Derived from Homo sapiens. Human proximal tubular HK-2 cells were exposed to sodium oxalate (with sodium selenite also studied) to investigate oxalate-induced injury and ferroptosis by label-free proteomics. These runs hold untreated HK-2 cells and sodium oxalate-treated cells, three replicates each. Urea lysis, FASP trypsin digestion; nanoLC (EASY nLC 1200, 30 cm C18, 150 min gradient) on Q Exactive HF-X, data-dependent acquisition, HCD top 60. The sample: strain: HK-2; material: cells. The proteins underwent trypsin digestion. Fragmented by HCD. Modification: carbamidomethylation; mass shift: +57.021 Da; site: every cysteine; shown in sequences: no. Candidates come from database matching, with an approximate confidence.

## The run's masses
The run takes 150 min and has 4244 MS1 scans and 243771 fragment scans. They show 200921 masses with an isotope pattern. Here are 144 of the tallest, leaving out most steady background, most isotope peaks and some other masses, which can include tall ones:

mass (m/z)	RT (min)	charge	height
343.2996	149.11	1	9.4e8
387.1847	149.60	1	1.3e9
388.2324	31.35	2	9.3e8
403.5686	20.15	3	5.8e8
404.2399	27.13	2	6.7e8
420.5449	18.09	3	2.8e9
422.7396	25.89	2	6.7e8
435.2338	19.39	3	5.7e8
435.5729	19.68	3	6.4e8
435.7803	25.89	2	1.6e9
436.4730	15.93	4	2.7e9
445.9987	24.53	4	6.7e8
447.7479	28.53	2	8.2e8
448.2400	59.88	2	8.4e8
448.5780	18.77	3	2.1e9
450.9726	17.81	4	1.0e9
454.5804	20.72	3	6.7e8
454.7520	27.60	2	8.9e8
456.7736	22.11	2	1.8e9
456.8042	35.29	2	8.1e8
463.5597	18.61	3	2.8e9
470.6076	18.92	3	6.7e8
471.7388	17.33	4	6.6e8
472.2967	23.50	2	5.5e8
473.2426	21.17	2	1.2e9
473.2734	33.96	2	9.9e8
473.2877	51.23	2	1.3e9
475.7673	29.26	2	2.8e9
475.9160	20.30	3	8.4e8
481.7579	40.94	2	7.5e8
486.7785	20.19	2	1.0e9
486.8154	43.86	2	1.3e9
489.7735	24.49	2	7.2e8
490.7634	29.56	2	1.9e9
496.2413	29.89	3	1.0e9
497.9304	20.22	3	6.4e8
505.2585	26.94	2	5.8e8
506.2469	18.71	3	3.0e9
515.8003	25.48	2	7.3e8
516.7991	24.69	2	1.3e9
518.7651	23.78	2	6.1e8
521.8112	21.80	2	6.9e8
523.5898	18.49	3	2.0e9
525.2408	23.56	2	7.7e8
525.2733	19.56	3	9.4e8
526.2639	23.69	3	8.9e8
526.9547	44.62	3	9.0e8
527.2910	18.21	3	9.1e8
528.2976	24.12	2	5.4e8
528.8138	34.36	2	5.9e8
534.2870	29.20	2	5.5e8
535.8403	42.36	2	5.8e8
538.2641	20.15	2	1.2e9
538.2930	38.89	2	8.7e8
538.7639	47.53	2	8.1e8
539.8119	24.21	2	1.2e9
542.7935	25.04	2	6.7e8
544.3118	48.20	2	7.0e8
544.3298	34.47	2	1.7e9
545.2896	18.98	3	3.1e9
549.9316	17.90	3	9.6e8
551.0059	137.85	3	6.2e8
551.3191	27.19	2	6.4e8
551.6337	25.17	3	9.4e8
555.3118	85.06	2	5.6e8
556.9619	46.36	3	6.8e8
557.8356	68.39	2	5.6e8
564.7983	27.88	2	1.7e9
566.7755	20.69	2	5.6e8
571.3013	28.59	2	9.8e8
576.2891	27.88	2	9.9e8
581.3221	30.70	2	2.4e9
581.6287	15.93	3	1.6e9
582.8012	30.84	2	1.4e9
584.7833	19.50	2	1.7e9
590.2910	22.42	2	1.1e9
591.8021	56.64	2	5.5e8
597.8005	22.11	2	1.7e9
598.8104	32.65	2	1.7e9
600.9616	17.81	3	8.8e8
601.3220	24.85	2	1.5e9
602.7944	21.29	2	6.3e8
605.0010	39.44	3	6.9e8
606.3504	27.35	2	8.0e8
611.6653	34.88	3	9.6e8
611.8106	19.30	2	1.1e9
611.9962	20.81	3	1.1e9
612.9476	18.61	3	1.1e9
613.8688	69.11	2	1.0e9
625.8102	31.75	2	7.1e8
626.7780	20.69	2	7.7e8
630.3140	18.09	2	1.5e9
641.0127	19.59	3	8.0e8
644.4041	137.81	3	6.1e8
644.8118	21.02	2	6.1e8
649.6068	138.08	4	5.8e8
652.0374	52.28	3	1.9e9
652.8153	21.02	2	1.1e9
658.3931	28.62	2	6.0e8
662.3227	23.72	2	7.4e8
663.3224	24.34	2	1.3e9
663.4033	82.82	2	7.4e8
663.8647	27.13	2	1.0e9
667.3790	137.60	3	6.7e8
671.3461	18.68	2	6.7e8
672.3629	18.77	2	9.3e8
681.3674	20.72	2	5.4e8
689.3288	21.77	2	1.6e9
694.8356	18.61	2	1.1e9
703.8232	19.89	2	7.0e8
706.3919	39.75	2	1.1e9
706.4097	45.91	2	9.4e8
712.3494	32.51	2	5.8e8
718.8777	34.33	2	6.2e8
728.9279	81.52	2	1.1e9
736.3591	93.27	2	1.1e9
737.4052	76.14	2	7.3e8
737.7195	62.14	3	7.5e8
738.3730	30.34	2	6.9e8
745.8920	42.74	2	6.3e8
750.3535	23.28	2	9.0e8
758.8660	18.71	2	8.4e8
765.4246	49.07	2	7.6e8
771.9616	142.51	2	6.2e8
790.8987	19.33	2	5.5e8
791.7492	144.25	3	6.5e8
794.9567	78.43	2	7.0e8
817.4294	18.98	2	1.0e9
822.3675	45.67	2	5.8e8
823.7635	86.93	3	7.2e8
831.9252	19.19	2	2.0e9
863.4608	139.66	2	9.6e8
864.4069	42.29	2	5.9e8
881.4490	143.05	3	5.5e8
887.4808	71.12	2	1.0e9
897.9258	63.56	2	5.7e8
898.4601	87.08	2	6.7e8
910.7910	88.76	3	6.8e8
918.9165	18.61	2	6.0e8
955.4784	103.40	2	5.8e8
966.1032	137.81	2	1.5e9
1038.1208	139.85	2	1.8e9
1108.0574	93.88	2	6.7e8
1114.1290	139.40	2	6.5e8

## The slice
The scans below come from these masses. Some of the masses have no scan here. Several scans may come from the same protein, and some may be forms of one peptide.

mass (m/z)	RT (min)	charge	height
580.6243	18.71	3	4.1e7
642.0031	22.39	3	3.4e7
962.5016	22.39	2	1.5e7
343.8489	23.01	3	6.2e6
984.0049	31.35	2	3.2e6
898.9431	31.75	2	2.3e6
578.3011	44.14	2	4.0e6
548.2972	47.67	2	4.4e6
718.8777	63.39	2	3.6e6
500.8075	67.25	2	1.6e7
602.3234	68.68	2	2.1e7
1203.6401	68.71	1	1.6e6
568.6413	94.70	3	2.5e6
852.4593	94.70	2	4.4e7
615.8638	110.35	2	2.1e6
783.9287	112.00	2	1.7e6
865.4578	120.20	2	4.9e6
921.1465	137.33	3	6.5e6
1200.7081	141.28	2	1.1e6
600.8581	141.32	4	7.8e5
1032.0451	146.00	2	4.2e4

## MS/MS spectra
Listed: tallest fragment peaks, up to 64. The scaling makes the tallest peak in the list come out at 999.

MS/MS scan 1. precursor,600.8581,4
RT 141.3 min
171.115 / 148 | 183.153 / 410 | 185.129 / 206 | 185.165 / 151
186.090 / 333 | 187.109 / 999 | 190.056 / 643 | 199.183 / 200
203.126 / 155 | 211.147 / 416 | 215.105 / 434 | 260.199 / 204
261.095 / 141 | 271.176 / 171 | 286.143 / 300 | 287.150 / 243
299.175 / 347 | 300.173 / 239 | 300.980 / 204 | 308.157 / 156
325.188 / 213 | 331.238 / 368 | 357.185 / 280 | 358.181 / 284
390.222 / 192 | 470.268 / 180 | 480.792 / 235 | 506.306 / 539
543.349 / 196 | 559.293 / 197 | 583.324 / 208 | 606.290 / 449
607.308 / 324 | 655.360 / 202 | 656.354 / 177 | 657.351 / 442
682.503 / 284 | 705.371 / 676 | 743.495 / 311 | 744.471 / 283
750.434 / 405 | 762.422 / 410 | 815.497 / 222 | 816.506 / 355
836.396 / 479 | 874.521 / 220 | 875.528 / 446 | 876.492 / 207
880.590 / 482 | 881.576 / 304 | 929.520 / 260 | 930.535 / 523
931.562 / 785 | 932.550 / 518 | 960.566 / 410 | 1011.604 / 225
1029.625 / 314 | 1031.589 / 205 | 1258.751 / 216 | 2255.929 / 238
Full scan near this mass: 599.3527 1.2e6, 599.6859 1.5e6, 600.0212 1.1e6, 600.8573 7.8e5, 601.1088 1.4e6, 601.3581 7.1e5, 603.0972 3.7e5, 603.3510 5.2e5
Peptide: ANLLEIAPHLSAPLPIMLPVYK 90%
Ions assigned: {"506.306": "y_4+", "750.434": "y_6+", "960.566": "y_8+", "480.792": "y_8++", "186.090": "b_2+", "299.175": "b_3+", "271.176": "a_3+"}

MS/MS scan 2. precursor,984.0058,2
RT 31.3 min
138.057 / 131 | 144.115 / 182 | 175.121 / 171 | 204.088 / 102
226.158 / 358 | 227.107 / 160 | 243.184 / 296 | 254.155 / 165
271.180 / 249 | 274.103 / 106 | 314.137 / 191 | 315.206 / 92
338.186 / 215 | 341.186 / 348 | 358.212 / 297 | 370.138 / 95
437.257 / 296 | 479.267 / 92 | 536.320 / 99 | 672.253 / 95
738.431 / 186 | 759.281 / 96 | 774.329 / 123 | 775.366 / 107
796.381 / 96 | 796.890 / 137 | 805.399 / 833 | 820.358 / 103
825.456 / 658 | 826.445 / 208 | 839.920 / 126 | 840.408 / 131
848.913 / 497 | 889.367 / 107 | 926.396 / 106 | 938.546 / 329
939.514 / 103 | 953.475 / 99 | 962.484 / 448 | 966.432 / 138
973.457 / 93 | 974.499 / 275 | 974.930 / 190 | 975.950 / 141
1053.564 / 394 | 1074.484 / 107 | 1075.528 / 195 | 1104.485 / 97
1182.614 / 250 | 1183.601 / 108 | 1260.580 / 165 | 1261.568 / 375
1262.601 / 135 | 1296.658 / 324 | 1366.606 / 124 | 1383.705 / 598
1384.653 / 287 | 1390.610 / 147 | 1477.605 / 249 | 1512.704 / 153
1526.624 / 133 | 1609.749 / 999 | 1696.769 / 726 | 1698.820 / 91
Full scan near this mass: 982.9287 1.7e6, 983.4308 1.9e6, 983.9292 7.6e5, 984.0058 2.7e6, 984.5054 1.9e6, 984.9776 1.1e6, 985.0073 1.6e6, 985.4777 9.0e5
Peptide: K[Carbamyl]VSPESNEDISTTVVYR 90%
Ions assigned: {"175.121": "y_1+", "338.186": "y_2+", "437.257": "y_3+", "536.320": "y_4+", "738.431": "y_6+", "825.456": "y_7+", "938.546": "y_8+", "1053.564": "y_9+", "1182.614": "y_10+", "1296.658": "y_11+", "1383.705": "y_12+", "805.399": "y_14++", "848.913": "y_15++", "271.180": "b_2+", "358.212": "b_3+", "796.890": "y_14-NH3++", "839.920": "y_15-H2O++", "840.408": "y_15-NH3++", "254.155": "b_2-NH3+", "341.186": "b_3-NH3+", "144.115": "a_1+", "243.184": "a_2+", "227.107": "internal PE", "314.137": "internal SPE", "672.253": "internal PESNED"}

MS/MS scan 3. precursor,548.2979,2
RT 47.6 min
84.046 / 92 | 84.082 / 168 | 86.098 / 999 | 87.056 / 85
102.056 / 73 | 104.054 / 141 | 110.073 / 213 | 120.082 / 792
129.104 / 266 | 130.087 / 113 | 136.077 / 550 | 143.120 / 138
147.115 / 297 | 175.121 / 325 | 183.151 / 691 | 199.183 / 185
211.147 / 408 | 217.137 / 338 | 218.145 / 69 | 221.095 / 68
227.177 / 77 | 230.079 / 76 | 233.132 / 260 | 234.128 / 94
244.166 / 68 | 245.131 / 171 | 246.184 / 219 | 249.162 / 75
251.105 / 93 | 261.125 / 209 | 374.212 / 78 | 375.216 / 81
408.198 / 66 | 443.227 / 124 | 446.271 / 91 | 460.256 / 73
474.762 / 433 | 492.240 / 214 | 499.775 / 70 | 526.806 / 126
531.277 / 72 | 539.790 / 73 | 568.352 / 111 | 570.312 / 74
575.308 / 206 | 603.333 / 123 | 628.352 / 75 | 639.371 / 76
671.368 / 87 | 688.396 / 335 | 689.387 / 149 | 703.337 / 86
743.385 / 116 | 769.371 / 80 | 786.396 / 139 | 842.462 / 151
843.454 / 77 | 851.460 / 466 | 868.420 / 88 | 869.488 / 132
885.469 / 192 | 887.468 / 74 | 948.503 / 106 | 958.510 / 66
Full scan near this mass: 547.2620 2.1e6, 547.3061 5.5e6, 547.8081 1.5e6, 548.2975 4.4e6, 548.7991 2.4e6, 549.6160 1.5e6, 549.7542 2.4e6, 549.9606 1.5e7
Peptide: FPYIEAEVK 99%
Ions assigned: {"147.115": "y_1+", "246.184": "y_2+", "446.271": "y_4+", "575.308": "y_5+", "688.396": "y_6+", "851.460": "y_7+", "948.503": "y_8+", "474.762": "y_8++", "245.131": "b_2+", "408.198": "b_3+", "129.104": "y_1-H2O+", "130.087": "y_1-NH3+", "671.368": "y_6-NH3+", "217.137": "a_2+", "539.790": "prec-NH3++", "233.132": "internal PY-CO", "261.125": "internal PY", "374.212": "internal PYI", "703.337": "internal PYIEAE", "84.046": "imm E-H2O", "84.082": "imm K-NH3", "86.098": "imm L/I", "102.056": "imm E", "120.082": "imm F", "136.077": "imm Y"}

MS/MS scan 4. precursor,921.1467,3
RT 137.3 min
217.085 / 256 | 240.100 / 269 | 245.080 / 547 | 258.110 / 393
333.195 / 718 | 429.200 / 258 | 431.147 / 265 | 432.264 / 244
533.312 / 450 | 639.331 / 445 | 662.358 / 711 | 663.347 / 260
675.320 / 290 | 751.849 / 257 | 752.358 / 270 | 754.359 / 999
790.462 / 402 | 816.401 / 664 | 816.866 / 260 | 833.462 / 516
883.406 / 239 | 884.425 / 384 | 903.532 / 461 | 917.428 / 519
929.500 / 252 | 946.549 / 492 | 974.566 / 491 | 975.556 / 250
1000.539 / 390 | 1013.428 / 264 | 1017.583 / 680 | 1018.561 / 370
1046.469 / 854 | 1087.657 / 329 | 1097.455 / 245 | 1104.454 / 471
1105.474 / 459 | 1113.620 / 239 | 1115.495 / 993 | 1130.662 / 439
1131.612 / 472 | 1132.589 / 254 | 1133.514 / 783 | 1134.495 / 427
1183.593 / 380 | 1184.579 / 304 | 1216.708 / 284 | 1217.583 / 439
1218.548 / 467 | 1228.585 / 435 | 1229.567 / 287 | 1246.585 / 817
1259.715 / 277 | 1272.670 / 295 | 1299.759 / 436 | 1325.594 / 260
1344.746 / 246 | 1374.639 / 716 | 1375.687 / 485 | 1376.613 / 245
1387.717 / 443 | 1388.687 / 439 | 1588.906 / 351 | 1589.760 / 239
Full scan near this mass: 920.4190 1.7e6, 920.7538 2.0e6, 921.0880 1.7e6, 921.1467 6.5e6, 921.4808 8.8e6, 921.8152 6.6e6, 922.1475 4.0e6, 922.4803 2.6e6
Peptide: HSFGPLDYESLQQELALK[Carbamyl]ETVWK 90%
Ions assigned: {"333.195": "y_2+", "432.264": "y_3+", "533.312": "y_4+", "662.358": "y_5+", "833.462": "y_6+", "946.549": "y_7+", "1017.583": "y_8+", "1130.662": "y_9+", "1259.715": "y_10+", "429.200": "b_4+", "639.331": "b_6+", "754.359": "b_7+", "917.428": "b_8+", "1046.469": "b_9+", "1133.514": "b_10+", "1246.585": "b_11+", "1374.639": "b_12+", "751.849": "b_13++", "1115.495": "b_10-H2O+", "1228.585": "b_11-H2O+", "217.085": "internal ES", "240.100": "internal QE-H2O", "258.110": "internal QE"}

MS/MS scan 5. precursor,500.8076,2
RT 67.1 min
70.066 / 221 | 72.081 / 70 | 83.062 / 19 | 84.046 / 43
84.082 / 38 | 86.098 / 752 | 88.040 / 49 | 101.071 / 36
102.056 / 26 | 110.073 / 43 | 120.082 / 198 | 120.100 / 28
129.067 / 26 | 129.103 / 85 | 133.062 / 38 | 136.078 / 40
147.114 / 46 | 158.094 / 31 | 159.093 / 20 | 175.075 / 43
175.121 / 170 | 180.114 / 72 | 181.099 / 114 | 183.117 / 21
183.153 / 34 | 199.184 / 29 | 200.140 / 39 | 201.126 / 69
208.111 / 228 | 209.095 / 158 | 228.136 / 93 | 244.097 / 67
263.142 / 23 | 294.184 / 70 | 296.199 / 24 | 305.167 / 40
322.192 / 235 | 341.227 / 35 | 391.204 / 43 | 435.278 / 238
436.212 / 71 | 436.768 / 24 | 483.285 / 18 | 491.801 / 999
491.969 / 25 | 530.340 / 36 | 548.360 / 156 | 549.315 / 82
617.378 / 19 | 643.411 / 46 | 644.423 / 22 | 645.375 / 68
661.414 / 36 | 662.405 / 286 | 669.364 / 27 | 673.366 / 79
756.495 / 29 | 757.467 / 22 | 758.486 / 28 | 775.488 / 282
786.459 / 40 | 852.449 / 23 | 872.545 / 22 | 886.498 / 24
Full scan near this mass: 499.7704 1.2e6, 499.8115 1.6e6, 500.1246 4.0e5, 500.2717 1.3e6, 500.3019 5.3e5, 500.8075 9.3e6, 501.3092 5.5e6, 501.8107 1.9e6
Peptide: QPINLIFR 99%
Ions assigned: {"175.121": "y_1+", "322.192": "y_2+", "435.278": "y_3+", "548.360": "y_4+", "662.405": "y_5+", "775.488": "y_6+", "872.545": "y_7+", "436.768": "y_7++", "158.094": "y_1-NH3+", "305.167": "y_2-NH3+", "645.375": "y_5-NH3+", "208.111": "b_2-H2O+", "209.095": "b_2-NH3+", "549.315": "b_5-NH3+", "661.414": "b_6-H2O+", "101.071": "a_1+", "491.801": "prec-H2O++", "200.140": "internal IN-CO", "228.136": "internal IN", "70.066": "imm P", "84.046": "imm Q-NH3", "86.098": "imm L/I", "120.082": "imm F"}

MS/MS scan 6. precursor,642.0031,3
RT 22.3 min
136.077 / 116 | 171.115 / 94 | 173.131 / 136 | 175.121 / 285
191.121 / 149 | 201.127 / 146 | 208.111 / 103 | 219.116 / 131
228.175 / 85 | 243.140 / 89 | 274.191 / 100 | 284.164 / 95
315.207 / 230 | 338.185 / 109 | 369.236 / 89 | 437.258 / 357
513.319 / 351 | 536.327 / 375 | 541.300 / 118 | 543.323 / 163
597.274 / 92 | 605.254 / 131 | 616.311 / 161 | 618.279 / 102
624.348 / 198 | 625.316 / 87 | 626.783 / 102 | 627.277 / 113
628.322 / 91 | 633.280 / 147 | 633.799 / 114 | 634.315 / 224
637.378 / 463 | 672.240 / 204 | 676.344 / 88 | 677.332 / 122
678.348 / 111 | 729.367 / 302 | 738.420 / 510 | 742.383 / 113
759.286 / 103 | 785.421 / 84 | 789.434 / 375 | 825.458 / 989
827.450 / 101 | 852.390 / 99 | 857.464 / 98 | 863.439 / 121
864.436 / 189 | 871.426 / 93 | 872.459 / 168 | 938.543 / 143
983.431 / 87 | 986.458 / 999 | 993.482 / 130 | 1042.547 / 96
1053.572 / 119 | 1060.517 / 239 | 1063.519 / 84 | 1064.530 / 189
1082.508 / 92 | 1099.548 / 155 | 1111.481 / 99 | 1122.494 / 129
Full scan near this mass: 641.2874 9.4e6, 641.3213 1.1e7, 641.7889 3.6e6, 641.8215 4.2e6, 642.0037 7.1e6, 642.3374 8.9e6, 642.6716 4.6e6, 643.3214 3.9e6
Relative to scan 2, this peptide measures about 43.01 Da lighter. Recurring here: that scan's y_1+, y_2+, y_3+, y_4+, y_6+, y_7+, y_8+ and y_9+. Moved by the same mass: scan 2's b_2+ to 228.175, b_3+ to 315.207.
Peptide: KVSPESNEDISTTVVYR 99%
Ions assigned: {"175.121": "y_1+", "338.185": "y_2+", "437.258": "y_3+", "536.327": "y_4+", "637.378": "y_5+", "738.420": "y_6+", "825.458": "y_7+", "938.543": "y_8+", "1053.572": "y_9+", "228.175": "b_2+", "315.207": "b_3+", "541.300": "b_5+", "742.383": "b_7+", "871.426": "b_8+", "986.458": "b_9+", "1099.548": "b_10+", "1082.508": "b_10-NH3+", "173.131": "internal IS-CO", "201.127": "internal IS", "284.164": "internal VSP", "136.077": "imm Y"}

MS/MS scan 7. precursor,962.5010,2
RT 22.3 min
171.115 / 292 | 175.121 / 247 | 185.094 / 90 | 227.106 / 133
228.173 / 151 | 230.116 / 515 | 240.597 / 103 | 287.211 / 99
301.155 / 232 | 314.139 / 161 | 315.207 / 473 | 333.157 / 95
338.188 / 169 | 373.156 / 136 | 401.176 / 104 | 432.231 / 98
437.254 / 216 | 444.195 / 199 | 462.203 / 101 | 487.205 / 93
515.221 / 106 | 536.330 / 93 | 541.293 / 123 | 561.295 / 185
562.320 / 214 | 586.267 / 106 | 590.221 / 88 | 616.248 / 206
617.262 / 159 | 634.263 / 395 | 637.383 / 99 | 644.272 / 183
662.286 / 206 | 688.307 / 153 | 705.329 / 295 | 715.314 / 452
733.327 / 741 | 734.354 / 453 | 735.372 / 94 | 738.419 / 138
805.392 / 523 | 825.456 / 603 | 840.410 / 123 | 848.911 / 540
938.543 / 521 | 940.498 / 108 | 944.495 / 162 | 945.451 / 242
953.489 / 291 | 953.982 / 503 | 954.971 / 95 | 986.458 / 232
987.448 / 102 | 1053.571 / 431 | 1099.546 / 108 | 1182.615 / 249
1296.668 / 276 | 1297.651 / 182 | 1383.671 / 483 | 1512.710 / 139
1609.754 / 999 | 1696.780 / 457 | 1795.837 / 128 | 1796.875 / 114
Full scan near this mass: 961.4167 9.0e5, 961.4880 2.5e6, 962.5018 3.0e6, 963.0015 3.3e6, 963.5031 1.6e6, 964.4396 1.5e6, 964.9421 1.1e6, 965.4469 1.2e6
Same neutral mass as scan 6, in a different charge state and at about the same time. The peaks in common include scan 6's y_2+, y_3+, y_4+, y_5+, y_6+, y_7+, y_8+ and y_9+.
Peptide: KVSPESNEDISTTVVYR 99%
Ions assigned: {"175.121": "y_1+", "338.188": "y_2+", "437.254": "y_3+", "536.330": "y_4+", "637.383": "y_5+", "738.419": "y_6+", "825.456": "y_7+", "938.543": "y_8+", "1053.571": "y_9+", "1182.615": "y_10+", "1296.668": "y_11+", "1383.671": "y_12+", "1512.710": "y_13+", "1609.754": "y_14+", "805.392": "y_14++", "1696.780": "y_15+", "848.911": "y_15++", "1795.837": "y_16+", "228.173": "b_2+", "315.207": "b_3+", "541.293": "b_5+", "986.458": "b_9+", "1099.546": "b_10+", "840.410": "y_15-NH3++", "735.372": "b_14-H2O++", "287.211": "a_3+", "953.489": "prec-H2O++", "953.982": "prec-NH3++", "185.094": "internal SP", "227.106": "internal PE", "314.139": "internal SPE"}

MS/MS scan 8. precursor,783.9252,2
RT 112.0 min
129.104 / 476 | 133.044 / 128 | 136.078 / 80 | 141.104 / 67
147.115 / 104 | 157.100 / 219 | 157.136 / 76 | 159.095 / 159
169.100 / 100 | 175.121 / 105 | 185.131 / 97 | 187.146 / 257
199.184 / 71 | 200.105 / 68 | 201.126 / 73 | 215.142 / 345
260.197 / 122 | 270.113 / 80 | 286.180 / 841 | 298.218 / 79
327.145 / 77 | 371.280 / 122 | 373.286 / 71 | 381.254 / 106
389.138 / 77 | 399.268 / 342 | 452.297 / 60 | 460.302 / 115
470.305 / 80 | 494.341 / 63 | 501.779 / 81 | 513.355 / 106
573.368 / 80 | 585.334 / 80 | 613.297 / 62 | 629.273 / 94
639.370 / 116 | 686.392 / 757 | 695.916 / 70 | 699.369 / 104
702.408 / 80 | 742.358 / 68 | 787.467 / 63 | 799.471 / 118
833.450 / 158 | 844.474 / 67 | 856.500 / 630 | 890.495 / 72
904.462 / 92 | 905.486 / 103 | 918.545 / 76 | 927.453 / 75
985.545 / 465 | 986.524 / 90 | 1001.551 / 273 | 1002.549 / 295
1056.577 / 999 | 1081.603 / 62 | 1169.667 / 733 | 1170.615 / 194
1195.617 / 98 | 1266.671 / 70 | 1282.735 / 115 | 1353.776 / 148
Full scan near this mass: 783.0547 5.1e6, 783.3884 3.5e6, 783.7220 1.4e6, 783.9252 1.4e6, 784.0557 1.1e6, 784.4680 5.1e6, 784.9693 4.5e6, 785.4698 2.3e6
Peptide: GAATANYMEVVSLLK 85%
Ions assigned: {"147.115": "y_1+", "260.197": "y_2+", "373.286": "y_3+", "918.545": "y_8+", "1081.603": "y_9+", "1195.617": "y_10+", "1266.671": "y_11+", "200.105": "b_3+", "129.104": "y_1-H2O+", "136.078": "imm Y"}

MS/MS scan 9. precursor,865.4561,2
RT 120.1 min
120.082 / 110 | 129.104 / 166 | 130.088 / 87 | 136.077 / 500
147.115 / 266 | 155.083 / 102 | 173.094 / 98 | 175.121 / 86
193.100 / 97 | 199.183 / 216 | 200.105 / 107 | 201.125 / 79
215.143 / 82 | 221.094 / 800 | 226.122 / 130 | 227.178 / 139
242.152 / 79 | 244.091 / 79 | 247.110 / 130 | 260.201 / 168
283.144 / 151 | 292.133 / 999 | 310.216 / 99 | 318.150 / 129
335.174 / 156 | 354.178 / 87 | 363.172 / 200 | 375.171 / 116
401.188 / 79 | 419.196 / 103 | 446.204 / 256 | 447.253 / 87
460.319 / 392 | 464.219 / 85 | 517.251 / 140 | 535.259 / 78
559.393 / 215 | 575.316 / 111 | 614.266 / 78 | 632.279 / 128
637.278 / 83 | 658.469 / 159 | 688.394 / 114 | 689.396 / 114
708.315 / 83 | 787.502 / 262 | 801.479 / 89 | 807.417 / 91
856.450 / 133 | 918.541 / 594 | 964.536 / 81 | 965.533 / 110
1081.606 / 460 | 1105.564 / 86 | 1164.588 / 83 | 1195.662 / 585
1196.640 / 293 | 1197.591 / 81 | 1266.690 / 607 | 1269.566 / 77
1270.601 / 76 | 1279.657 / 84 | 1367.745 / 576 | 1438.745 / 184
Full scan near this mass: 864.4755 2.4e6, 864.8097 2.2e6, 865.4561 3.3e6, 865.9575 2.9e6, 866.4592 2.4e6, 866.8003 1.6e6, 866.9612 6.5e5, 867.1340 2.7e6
Relative to scan 8, the neutral mass is about 163.06 Da heavier. Recurring here: that scan's y_1+, y_2+, y_8+, y_9+ and y_11+. Shifted by that mass: that scan's b_3+ to 363.172 (b_4+ here).
Peptide: YGAATANYMEVVSLLK 99%
Ions assigned: {"147.115": "y_1+", "260.201": "y_2+", "460.319": "y_4+", "559.393": "y_5+", "658.469": "y_6+", "787.502": "y_7+", "918.541": "y_8+", "1081.606": "y_9+", "1195.662": "y_10+", "1266.690": "y_11+", "1367.745": "y_12+", "221.094": "b_2+", "292.133": "b_3+", "363.172": "b_4+", "464.219": "b_5+", "535.259": "b_6+", "1270.601": "b_12+", "129.104": "y_1-H2O+", "130.088": "y_1-NH3+", "446.204": "b_5-H2O+", "517.251": "b_6-H2O+", "632.279": "b_7-NH3+", "193.100": "a_2+", "335.174": "a_4+", "856.450": "prec-H2O++", "155.083": "internal AT-H2O", "173.094": "internal AT", "199.183": "internal LL-CO", "200.105": "internal GAA", "201.125": "internal SL", "227.178": "internal LL", "136.077": "imm Y"}

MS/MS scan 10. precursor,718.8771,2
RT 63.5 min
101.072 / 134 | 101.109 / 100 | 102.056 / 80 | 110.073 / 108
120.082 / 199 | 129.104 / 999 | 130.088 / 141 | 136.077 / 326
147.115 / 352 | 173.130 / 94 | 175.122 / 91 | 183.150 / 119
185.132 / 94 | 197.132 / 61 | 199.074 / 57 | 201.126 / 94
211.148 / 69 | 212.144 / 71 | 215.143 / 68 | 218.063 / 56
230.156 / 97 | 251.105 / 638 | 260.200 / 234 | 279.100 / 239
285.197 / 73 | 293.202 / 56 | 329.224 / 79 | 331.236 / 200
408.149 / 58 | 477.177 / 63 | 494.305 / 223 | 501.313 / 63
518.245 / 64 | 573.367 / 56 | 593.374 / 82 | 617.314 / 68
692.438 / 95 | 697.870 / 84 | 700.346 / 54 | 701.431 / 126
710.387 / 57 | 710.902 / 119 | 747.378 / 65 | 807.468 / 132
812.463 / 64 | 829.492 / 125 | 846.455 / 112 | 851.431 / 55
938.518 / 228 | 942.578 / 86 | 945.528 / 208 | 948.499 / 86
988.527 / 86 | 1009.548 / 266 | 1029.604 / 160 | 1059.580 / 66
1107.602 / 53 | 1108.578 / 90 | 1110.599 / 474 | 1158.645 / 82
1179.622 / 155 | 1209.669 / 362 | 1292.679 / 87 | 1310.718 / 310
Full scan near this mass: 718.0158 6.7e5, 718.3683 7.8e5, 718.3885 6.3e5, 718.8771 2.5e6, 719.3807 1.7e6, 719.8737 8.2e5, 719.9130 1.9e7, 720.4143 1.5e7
Peptide: DYESLQQELALK 99%
Ions assigned: {"147.115": "y_1+", "260.200": "y_2+", "331.236": "y_3+", "573.367": "y_5+", "701.431": "y_6+", "829.492": "y_7+", "942.578": "y_8+", "1029.604": "y_9+", "1158.645": "y_10+", "279.100": "b_2+", "408.149": "b_3+", "129.104": "y_1-H2O+", "130.088": "y_1-NH3+", "812.463": "y_7-NH3+", "251.105": "a_2+", "101.072": "imm Q", "101.109": "imm K", "102.056": "imm E", "136.077": "imm Y"}

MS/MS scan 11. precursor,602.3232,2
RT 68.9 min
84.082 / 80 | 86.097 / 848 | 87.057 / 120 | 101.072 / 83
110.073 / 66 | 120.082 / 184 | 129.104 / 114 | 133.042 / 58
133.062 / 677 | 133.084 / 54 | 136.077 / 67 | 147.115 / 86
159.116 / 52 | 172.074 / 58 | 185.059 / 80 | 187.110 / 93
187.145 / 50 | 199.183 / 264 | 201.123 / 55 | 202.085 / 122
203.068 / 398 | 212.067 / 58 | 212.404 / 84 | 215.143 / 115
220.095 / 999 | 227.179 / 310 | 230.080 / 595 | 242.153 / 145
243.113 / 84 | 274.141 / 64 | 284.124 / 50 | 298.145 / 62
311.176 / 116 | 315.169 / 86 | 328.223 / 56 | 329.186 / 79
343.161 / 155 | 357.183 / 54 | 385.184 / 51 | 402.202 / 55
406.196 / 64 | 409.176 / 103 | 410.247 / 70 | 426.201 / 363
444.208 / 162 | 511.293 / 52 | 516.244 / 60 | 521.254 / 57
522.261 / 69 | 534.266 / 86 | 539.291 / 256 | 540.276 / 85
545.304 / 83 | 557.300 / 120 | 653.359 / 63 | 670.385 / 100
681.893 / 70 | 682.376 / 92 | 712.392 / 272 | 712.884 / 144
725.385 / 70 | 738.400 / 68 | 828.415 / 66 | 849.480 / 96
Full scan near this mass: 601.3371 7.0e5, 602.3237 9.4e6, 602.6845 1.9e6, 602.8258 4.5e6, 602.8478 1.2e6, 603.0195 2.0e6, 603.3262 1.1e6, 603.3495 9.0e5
Peptide: DNITLLQSVSN 99%
Ions assigned: {"133.062": "y_1+", "220.095": "y_2+", "406.196": "y_4+", "230.080": "b_2+", "343.161": "b_3+", "557.300": "b_5+", "670.385": "b_6+", "203.068": "y_2-NH3+", "516.244": "y_5-H2O+", "212.067": "b_2-H2O+", "426.201": "b_4-H2O+", "539.291": "b_5-H2O+", "540.276": "b_5-NH3+", "653.359": "b_6-NH3+", "202.085": "a_2+", "315.169": "a_3+", "159.116": "internal SV-CO", "187.110": "internal SV", "187.145": "internal IT-CO", "199.183": "internal LL-CO", "215.143": "internal IT", "227.179": "internal LL", "242.153": "internal LQ", "274.141": "internal SVS", "311.176": "internal NIT-H2O", "329.186": "internal NIT", "402.202": "internal QSVS", "86.097": "imm L/I", "87.057": "imm N", "101.072": "imm Q"}

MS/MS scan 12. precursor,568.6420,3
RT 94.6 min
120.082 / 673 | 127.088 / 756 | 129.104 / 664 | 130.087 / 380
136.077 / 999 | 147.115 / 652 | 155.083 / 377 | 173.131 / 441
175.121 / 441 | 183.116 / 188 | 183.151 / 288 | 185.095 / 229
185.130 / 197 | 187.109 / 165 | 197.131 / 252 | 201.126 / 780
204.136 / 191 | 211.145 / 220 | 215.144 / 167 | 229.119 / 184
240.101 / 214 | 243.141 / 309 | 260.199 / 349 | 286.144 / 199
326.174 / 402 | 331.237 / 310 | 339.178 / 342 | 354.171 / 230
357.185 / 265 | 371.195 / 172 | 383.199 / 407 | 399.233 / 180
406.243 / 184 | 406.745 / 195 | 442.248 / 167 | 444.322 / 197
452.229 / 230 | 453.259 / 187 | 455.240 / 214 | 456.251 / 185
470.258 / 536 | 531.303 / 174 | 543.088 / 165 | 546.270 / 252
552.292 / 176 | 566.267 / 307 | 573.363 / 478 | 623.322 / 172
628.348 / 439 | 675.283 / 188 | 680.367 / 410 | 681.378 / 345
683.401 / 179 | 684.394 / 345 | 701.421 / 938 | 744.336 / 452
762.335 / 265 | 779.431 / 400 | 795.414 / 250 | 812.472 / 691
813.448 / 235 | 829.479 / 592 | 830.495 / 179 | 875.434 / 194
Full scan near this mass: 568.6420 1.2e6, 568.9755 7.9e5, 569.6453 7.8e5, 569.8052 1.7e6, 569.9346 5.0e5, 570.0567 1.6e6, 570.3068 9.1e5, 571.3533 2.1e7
Against scan 10, the neutral mass is about 267.16 Da heavier. Recurring here: that scan's y_1+, y_2+, y_3+, y_5+, y_6+ and y_7+. Shifted by that mass: that scan's b_2+ to 546.270 (b_5+ here).
Peptide: GPLDYESLQQELALK 99%
Ions assigned: {"147.115": "y_1+", "260.199": "y_2+", "331.237": "y_3+", "444.322": "y_4+", "573.363": "y_5+", "701.421": "y_6+", "829.479": "y_7+", "155.083": "b_2+", "383.199": "b_4+", "546.270": "b_5+", "762.335": "b_7+", "875.434": "b_8+", "129.104": "y_1-H2O+", "130.087": "y_1-NH3+", "683.401": "y_6-H2O+", "684.394": "y_6-NH3+", "812.472": "y_7-NH3+", "406.243": "y_7-H2O++", "744.336": "b_7-H2O+", "127.088": "a_2+", "326.174": "internal PLD", "371.195": "internal QEL", "136.077": "imm Y"}

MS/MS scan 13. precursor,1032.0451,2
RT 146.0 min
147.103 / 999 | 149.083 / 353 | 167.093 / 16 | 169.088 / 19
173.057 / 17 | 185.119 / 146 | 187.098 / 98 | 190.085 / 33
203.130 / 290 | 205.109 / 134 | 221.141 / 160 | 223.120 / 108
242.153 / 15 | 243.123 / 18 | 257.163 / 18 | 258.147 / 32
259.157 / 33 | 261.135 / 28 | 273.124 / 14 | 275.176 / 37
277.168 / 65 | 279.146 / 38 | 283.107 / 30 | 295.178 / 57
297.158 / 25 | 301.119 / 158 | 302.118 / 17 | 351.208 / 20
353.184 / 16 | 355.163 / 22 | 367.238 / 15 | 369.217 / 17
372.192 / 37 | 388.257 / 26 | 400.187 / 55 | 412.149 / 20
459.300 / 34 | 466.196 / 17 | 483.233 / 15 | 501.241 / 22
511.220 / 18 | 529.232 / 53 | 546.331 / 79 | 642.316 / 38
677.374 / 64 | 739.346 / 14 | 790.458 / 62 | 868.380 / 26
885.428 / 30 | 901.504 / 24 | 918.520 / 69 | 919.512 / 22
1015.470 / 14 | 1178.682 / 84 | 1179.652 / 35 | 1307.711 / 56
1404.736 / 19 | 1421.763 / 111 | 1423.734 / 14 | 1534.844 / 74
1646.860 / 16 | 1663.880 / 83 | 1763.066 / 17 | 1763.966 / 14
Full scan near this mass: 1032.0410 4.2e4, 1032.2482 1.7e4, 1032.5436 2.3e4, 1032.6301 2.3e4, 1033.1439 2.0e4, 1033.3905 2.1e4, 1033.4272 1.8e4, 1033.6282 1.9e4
Peptide: N[Deamidated]GQVELNEFLQLMSAIQK 98%
Ions assigned: {"275.176": "y_2+", "388.257": "y_3+", "459.300": "y_4+", "546.331": "y_5+", "677.374": "y_6+", "790.458": "y_7+", "918.520": "y_8+", "1178.682": "y_10+", "1307.711": "y_11+", "1421.763": "y_12+", "1534.844": "y_13+", "1663.880": "y_14+", "173.057": "b_2+", "301.119": "b_3+", "400.187": "b_4+", "529.232": "b_5+", "642.316": "b_6+", "257.163": "y_2-H2O+", "258.147": "y_2-NH3+", "901.504": "y_8-NH3+", "1404.736": "y_12-NH3+", "1646.860": "y_14-NH3+", "283.107": "b_3-H2O+", "511.220": "b_5-H2O+", "739.346": "b_7-NH3+", "868.380": "b_8-NH3+", "273.124": "a_3+", "372.192": "a_4+"}

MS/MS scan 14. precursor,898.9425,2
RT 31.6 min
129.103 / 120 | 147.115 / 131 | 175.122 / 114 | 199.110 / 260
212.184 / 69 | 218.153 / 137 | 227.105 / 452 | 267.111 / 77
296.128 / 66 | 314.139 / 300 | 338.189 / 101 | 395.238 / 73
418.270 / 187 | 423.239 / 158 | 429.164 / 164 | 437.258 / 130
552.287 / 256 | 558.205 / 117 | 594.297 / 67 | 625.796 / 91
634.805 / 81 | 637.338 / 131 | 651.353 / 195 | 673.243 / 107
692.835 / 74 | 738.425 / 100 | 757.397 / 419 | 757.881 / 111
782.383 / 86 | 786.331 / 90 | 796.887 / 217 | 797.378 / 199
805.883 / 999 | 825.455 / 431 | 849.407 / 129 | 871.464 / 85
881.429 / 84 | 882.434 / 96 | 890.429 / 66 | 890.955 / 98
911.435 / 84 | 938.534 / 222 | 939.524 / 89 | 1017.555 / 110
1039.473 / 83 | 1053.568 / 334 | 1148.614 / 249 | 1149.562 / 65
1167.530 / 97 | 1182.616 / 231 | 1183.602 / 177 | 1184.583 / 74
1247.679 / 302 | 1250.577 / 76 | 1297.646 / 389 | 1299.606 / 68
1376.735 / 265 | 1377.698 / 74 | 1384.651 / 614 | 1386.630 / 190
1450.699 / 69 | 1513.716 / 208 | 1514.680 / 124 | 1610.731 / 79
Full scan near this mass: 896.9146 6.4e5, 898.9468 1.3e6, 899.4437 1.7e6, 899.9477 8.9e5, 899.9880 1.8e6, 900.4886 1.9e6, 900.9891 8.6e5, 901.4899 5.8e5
Relative to scan 7, this peptide measures about 127.12 Da lighter. Shared peaks include that scan's y_1+, y_2+, y_3+, y_6+, y_7+, y_8+, y_9+ and y_10+.
Peptide: VSPESN[Deamidated]EDISTTVVYR 98%
Ions assigned: {"175.122": "y_1+", "338.189": "y_2+", "437.258": "y_3+", "738.425": "y_6+", "825.455": "y_7+", "938.534": "y_8+", "1053.568": "y_9+", "1182.616": "y_10+", "1297.646": "y_11+", "1384.651": "y_12+", "692.835": "y_12++", "1513.716": "y_13+", "1610.731": "y_14+", "805.883": "y_14++", "849.407": "y_15++", "796.887": "y_14-H2O++", "797.378": "y_14-NH3++", "890.429": "prec-NH3++", "199.110": "internal PE-CO", "227.105": "internal PE", "296.128": "internal SPE-H2O", "314.139": "internal SPE", "429.164": "internal PESN[Deamidated]", "673.243": "internal PESN[Deamidated]ED"}

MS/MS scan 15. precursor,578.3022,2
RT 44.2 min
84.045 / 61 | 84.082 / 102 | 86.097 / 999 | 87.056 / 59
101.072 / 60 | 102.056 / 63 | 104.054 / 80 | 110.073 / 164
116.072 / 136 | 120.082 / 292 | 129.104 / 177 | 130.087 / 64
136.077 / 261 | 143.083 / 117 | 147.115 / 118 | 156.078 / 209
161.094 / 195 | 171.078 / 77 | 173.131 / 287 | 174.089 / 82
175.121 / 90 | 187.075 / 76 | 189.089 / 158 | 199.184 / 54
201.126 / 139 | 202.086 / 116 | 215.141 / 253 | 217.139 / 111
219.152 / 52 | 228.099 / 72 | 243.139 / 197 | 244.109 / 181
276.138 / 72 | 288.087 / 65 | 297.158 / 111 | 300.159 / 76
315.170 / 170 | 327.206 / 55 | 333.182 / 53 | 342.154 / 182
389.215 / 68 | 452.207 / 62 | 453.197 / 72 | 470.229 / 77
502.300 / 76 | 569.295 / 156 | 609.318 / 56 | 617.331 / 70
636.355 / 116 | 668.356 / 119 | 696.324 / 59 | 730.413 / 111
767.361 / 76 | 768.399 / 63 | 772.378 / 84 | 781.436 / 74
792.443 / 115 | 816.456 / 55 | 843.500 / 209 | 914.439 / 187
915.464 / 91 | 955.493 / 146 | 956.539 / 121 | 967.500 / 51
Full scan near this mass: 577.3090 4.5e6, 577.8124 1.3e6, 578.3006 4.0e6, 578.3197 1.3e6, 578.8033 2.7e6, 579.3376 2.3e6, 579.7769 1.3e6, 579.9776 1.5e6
Peptide: STGELVVQWH 99%
Ions assigned: {"156.078": "y_1+", "342.154": "y_2+", "668.356": "y_5+", "781.436": "y_6+", "967.500": "y_8+", "189.089": "b_2+", "452.207": "y_3-H2O+", "171.078": "b_2-H2O+", "228.099": "b_3-H2O+", "470.229": "b_5-H2O+", "161.094": "a_2+", "569.295": "prec-H2O++", "327.206": "internal VVQ", "84.045": "imm E-H2O", "86.097": "imm L/I", "101.072": "imm Q", "102.056": "imm E", "110.073": "imm H"}

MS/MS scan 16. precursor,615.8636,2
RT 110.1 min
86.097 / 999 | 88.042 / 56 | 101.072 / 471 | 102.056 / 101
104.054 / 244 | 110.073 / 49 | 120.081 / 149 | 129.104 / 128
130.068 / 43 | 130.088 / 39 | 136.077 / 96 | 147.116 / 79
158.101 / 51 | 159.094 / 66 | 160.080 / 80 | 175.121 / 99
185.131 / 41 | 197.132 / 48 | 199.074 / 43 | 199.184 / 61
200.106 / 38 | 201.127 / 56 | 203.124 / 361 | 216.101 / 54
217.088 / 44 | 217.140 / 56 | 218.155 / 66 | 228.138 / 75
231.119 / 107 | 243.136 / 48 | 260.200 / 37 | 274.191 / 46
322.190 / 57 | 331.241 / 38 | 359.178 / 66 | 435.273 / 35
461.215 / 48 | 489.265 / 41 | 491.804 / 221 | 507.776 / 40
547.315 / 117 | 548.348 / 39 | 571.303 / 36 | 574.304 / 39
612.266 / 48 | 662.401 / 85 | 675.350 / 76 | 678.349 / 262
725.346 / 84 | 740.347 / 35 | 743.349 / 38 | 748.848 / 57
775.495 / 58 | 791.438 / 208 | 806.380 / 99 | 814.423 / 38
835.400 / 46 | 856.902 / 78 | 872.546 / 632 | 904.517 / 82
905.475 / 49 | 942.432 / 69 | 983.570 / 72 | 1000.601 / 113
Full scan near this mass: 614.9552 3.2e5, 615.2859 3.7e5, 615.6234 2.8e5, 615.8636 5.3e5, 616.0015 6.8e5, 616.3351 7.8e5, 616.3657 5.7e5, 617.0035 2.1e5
Compared with scan 5, the neutral mass is about 230.11 Da heavier. Recurring here: that scan's y_1+, y_2+, y_3+, y_5+, y_6+ and y_7+.
Peptide: MVQPINLIFR 99%
Ions assigned: {"175.121": "y_1+", "322.190": "y_2+", "435.273": "y_3+", "662.401": "y_5+", "775.495": "y_6+", "872.546": "y_7+", "1000.601": "y_8+", "231.119": "b_2+", "359.178": "b_3+", "983.570": "y_8-NH3+", "203.124": "a_2+", "228.138": "internal VQ", "86.097": "imm L/I", "101.072": "imm Q", "104.054": "imm M", "120.081": "imm F"}

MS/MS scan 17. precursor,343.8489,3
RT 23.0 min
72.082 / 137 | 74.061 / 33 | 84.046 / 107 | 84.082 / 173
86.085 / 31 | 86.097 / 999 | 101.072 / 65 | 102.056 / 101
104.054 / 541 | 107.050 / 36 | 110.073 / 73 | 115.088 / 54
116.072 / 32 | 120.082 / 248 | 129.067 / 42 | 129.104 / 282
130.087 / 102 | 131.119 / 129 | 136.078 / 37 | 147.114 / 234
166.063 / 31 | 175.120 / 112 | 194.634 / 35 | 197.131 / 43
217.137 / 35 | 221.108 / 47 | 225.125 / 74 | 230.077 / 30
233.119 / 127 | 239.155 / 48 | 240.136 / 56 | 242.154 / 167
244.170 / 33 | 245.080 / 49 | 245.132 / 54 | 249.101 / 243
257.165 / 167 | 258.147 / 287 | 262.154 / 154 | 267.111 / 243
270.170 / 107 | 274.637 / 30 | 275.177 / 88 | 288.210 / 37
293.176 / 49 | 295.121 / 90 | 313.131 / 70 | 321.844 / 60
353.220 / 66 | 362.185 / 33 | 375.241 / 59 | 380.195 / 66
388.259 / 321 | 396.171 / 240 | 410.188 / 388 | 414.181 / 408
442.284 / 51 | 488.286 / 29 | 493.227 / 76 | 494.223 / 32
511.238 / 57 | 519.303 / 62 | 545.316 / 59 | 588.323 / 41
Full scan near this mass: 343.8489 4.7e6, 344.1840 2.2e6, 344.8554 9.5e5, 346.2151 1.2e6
Peptide: EHFPMLQK 99%
Ions assigned: {"147.114": "y_1+", "74.061": "y_1++", "275.177": "y_2+", "388.259": "y_3+", "194.634": "y_3++", "519.303": "y_4+", "267.111": "b_2+", "414.181": "b_3+", "511.238": "b_4+", "129.104": "y_1-H2O+", "130.087": "y_1-NH3+", "257.165": "y_2-H2O+", "258.147": "y_2-NH3+", "249.101": "b_2-H2O+", "396.171": "b_3-H2O+", "493.227": "b_4-H2O+", "102.056": "a_1+", "217.137": "internal FP-CO", "242.154": "internal LQ", "245.132": "internal FP", "84.046": "imm E-H2O", "84.082": "imm K-NH3", "86.097": "imm L/I", "101.072": "imm Q", "104.054": "imm M", "110.073": "imm H", "120.082": "imm F"}

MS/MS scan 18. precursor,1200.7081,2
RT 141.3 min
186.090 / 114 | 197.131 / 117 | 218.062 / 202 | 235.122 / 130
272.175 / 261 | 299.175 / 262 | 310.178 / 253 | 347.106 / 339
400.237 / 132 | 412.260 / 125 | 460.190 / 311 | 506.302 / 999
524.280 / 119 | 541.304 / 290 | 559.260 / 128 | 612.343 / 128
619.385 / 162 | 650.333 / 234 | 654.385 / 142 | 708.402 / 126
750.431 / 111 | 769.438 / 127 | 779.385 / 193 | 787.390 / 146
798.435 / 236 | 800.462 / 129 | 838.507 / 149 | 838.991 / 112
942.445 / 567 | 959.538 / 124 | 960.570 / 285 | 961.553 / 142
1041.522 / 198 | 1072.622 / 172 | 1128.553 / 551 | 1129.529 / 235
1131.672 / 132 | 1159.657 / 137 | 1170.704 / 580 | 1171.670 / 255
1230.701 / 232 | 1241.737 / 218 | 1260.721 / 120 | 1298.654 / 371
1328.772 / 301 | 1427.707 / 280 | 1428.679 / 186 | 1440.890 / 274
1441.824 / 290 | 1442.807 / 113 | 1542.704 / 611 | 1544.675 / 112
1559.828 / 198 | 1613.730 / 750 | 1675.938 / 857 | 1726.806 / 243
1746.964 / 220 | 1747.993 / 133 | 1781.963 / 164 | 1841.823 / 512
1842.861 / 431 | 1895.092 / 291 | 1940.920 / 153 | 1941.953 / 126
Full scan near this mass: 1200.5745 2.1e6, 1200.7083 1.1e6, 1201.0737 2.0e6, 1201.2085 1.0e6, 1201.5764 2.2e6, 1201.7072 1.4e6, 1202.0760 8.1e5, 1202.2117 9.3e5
The same neutral mass as scan 1, at another charge and at about the same time. The peaks in common include that scan's b_2+, b_3+, y_4+, y_6+ and y_8+.
Peptide: ANLLEIAPHLSAPLPIMLPVYK 99%
Ions assigned: {"310.178": "y_2+", "506.302": "y_4+", "619.385": "y_5+", "750.431": "y_6+", "960.570": "y_8+", "1170.704": "y_10+", "1241.737": "y_11+", "1328.772": "y_12+", "1441.824": "y_13+", "1675.938": "y_15+", "186.090": "b_2+", "299.175": "b_3+", "412.260": "b_4+", "541.304": "b_5+", "654.385": "b_6+", "959.538": "b_9+", "1072.622": "b_10+", "1159.657": "b_11+", "1230.701": "b_12+", "769.438": "b_15++", "1895.092": "b_18+", "524.280": "b_5-NH3+", "708.402": "b_7-NH3+", "197.131": "internal PV", "235.122": "internal PH"}

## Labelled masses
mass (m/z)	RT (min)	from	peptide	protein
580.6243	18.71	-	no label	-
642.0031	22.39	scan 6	KVSPESNEDISTTVVYR	GLS
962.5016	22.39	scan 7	KVSPESNEDISTTVVYR	GLS
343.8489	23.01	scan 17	EHFPMLQK	GPD2
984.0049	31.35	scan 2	K[Carbamyl]VSPESNEDISTTVVYR	GLS
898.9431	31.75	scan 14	VSPESN[Deamidated]EDISTTVVYR	GLS
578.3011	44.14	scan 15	STGELVVQWH	MRPL30
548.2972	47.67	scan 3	FPYIEAEVK	GPD2
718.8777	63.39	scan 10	DYESLQQELALK	GLS
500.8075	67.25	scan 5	QPINLIFR	SNRPE
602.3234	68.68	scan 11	DNITLLQSVSN	SNRPE
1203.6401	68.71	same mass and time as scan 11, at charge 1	DNITLLQSVSN	SNRPE
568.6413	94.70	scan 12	GPLDYESLQQELALK	GLS
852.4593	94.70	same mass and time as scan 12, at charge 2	GPLDYESLQQELALK	GLS
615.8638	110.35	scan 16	MVQPINLIFR	SNRPE
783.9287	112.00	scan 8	GAATANYMEVVSLLK	GPD2
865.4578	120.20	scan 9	YGAATANYMEVVSLLK	GPD2
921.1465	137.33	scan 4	HSFGPLDYESLQQELALK[Carbamyl]ETVWK	GLS
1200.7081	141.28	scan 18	ANLLEIAPHLSAPLPIMLPVYK	GPD2
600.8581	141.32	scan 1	ANLLEIAPHLSAPLPIMLPVYK	GPD2
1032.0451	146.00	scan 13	N[Deamidated]GQVELNEFLQLMSAIQK	GPD2

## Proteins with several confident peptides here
- Scans 1, 3, 8, 9, 13, 17 and 18: 6 peptides of Glycerol-3-phosphate dehydrogenase, mitochondrial (GPD2, P43304). These scans cover residues 145-166, 202-209, 239-254, 530-538 and 676-693 of its 727 residues.
- Scans 2, 4, 6, 7, 10, 12 and 14: 5 peptides of Isoform 3 of Glutaminase kidney isoform, mitochondrial (GLS, O94925-3). These scans cover residues 551-590 of its 598 residues.
- Scans 5, 11 and 16: 3 peptides of Small nuclear ribonucleoprotein E (SNRPE, P62304). These scans cover residues 14-23 and 82-92 of its 92 residues.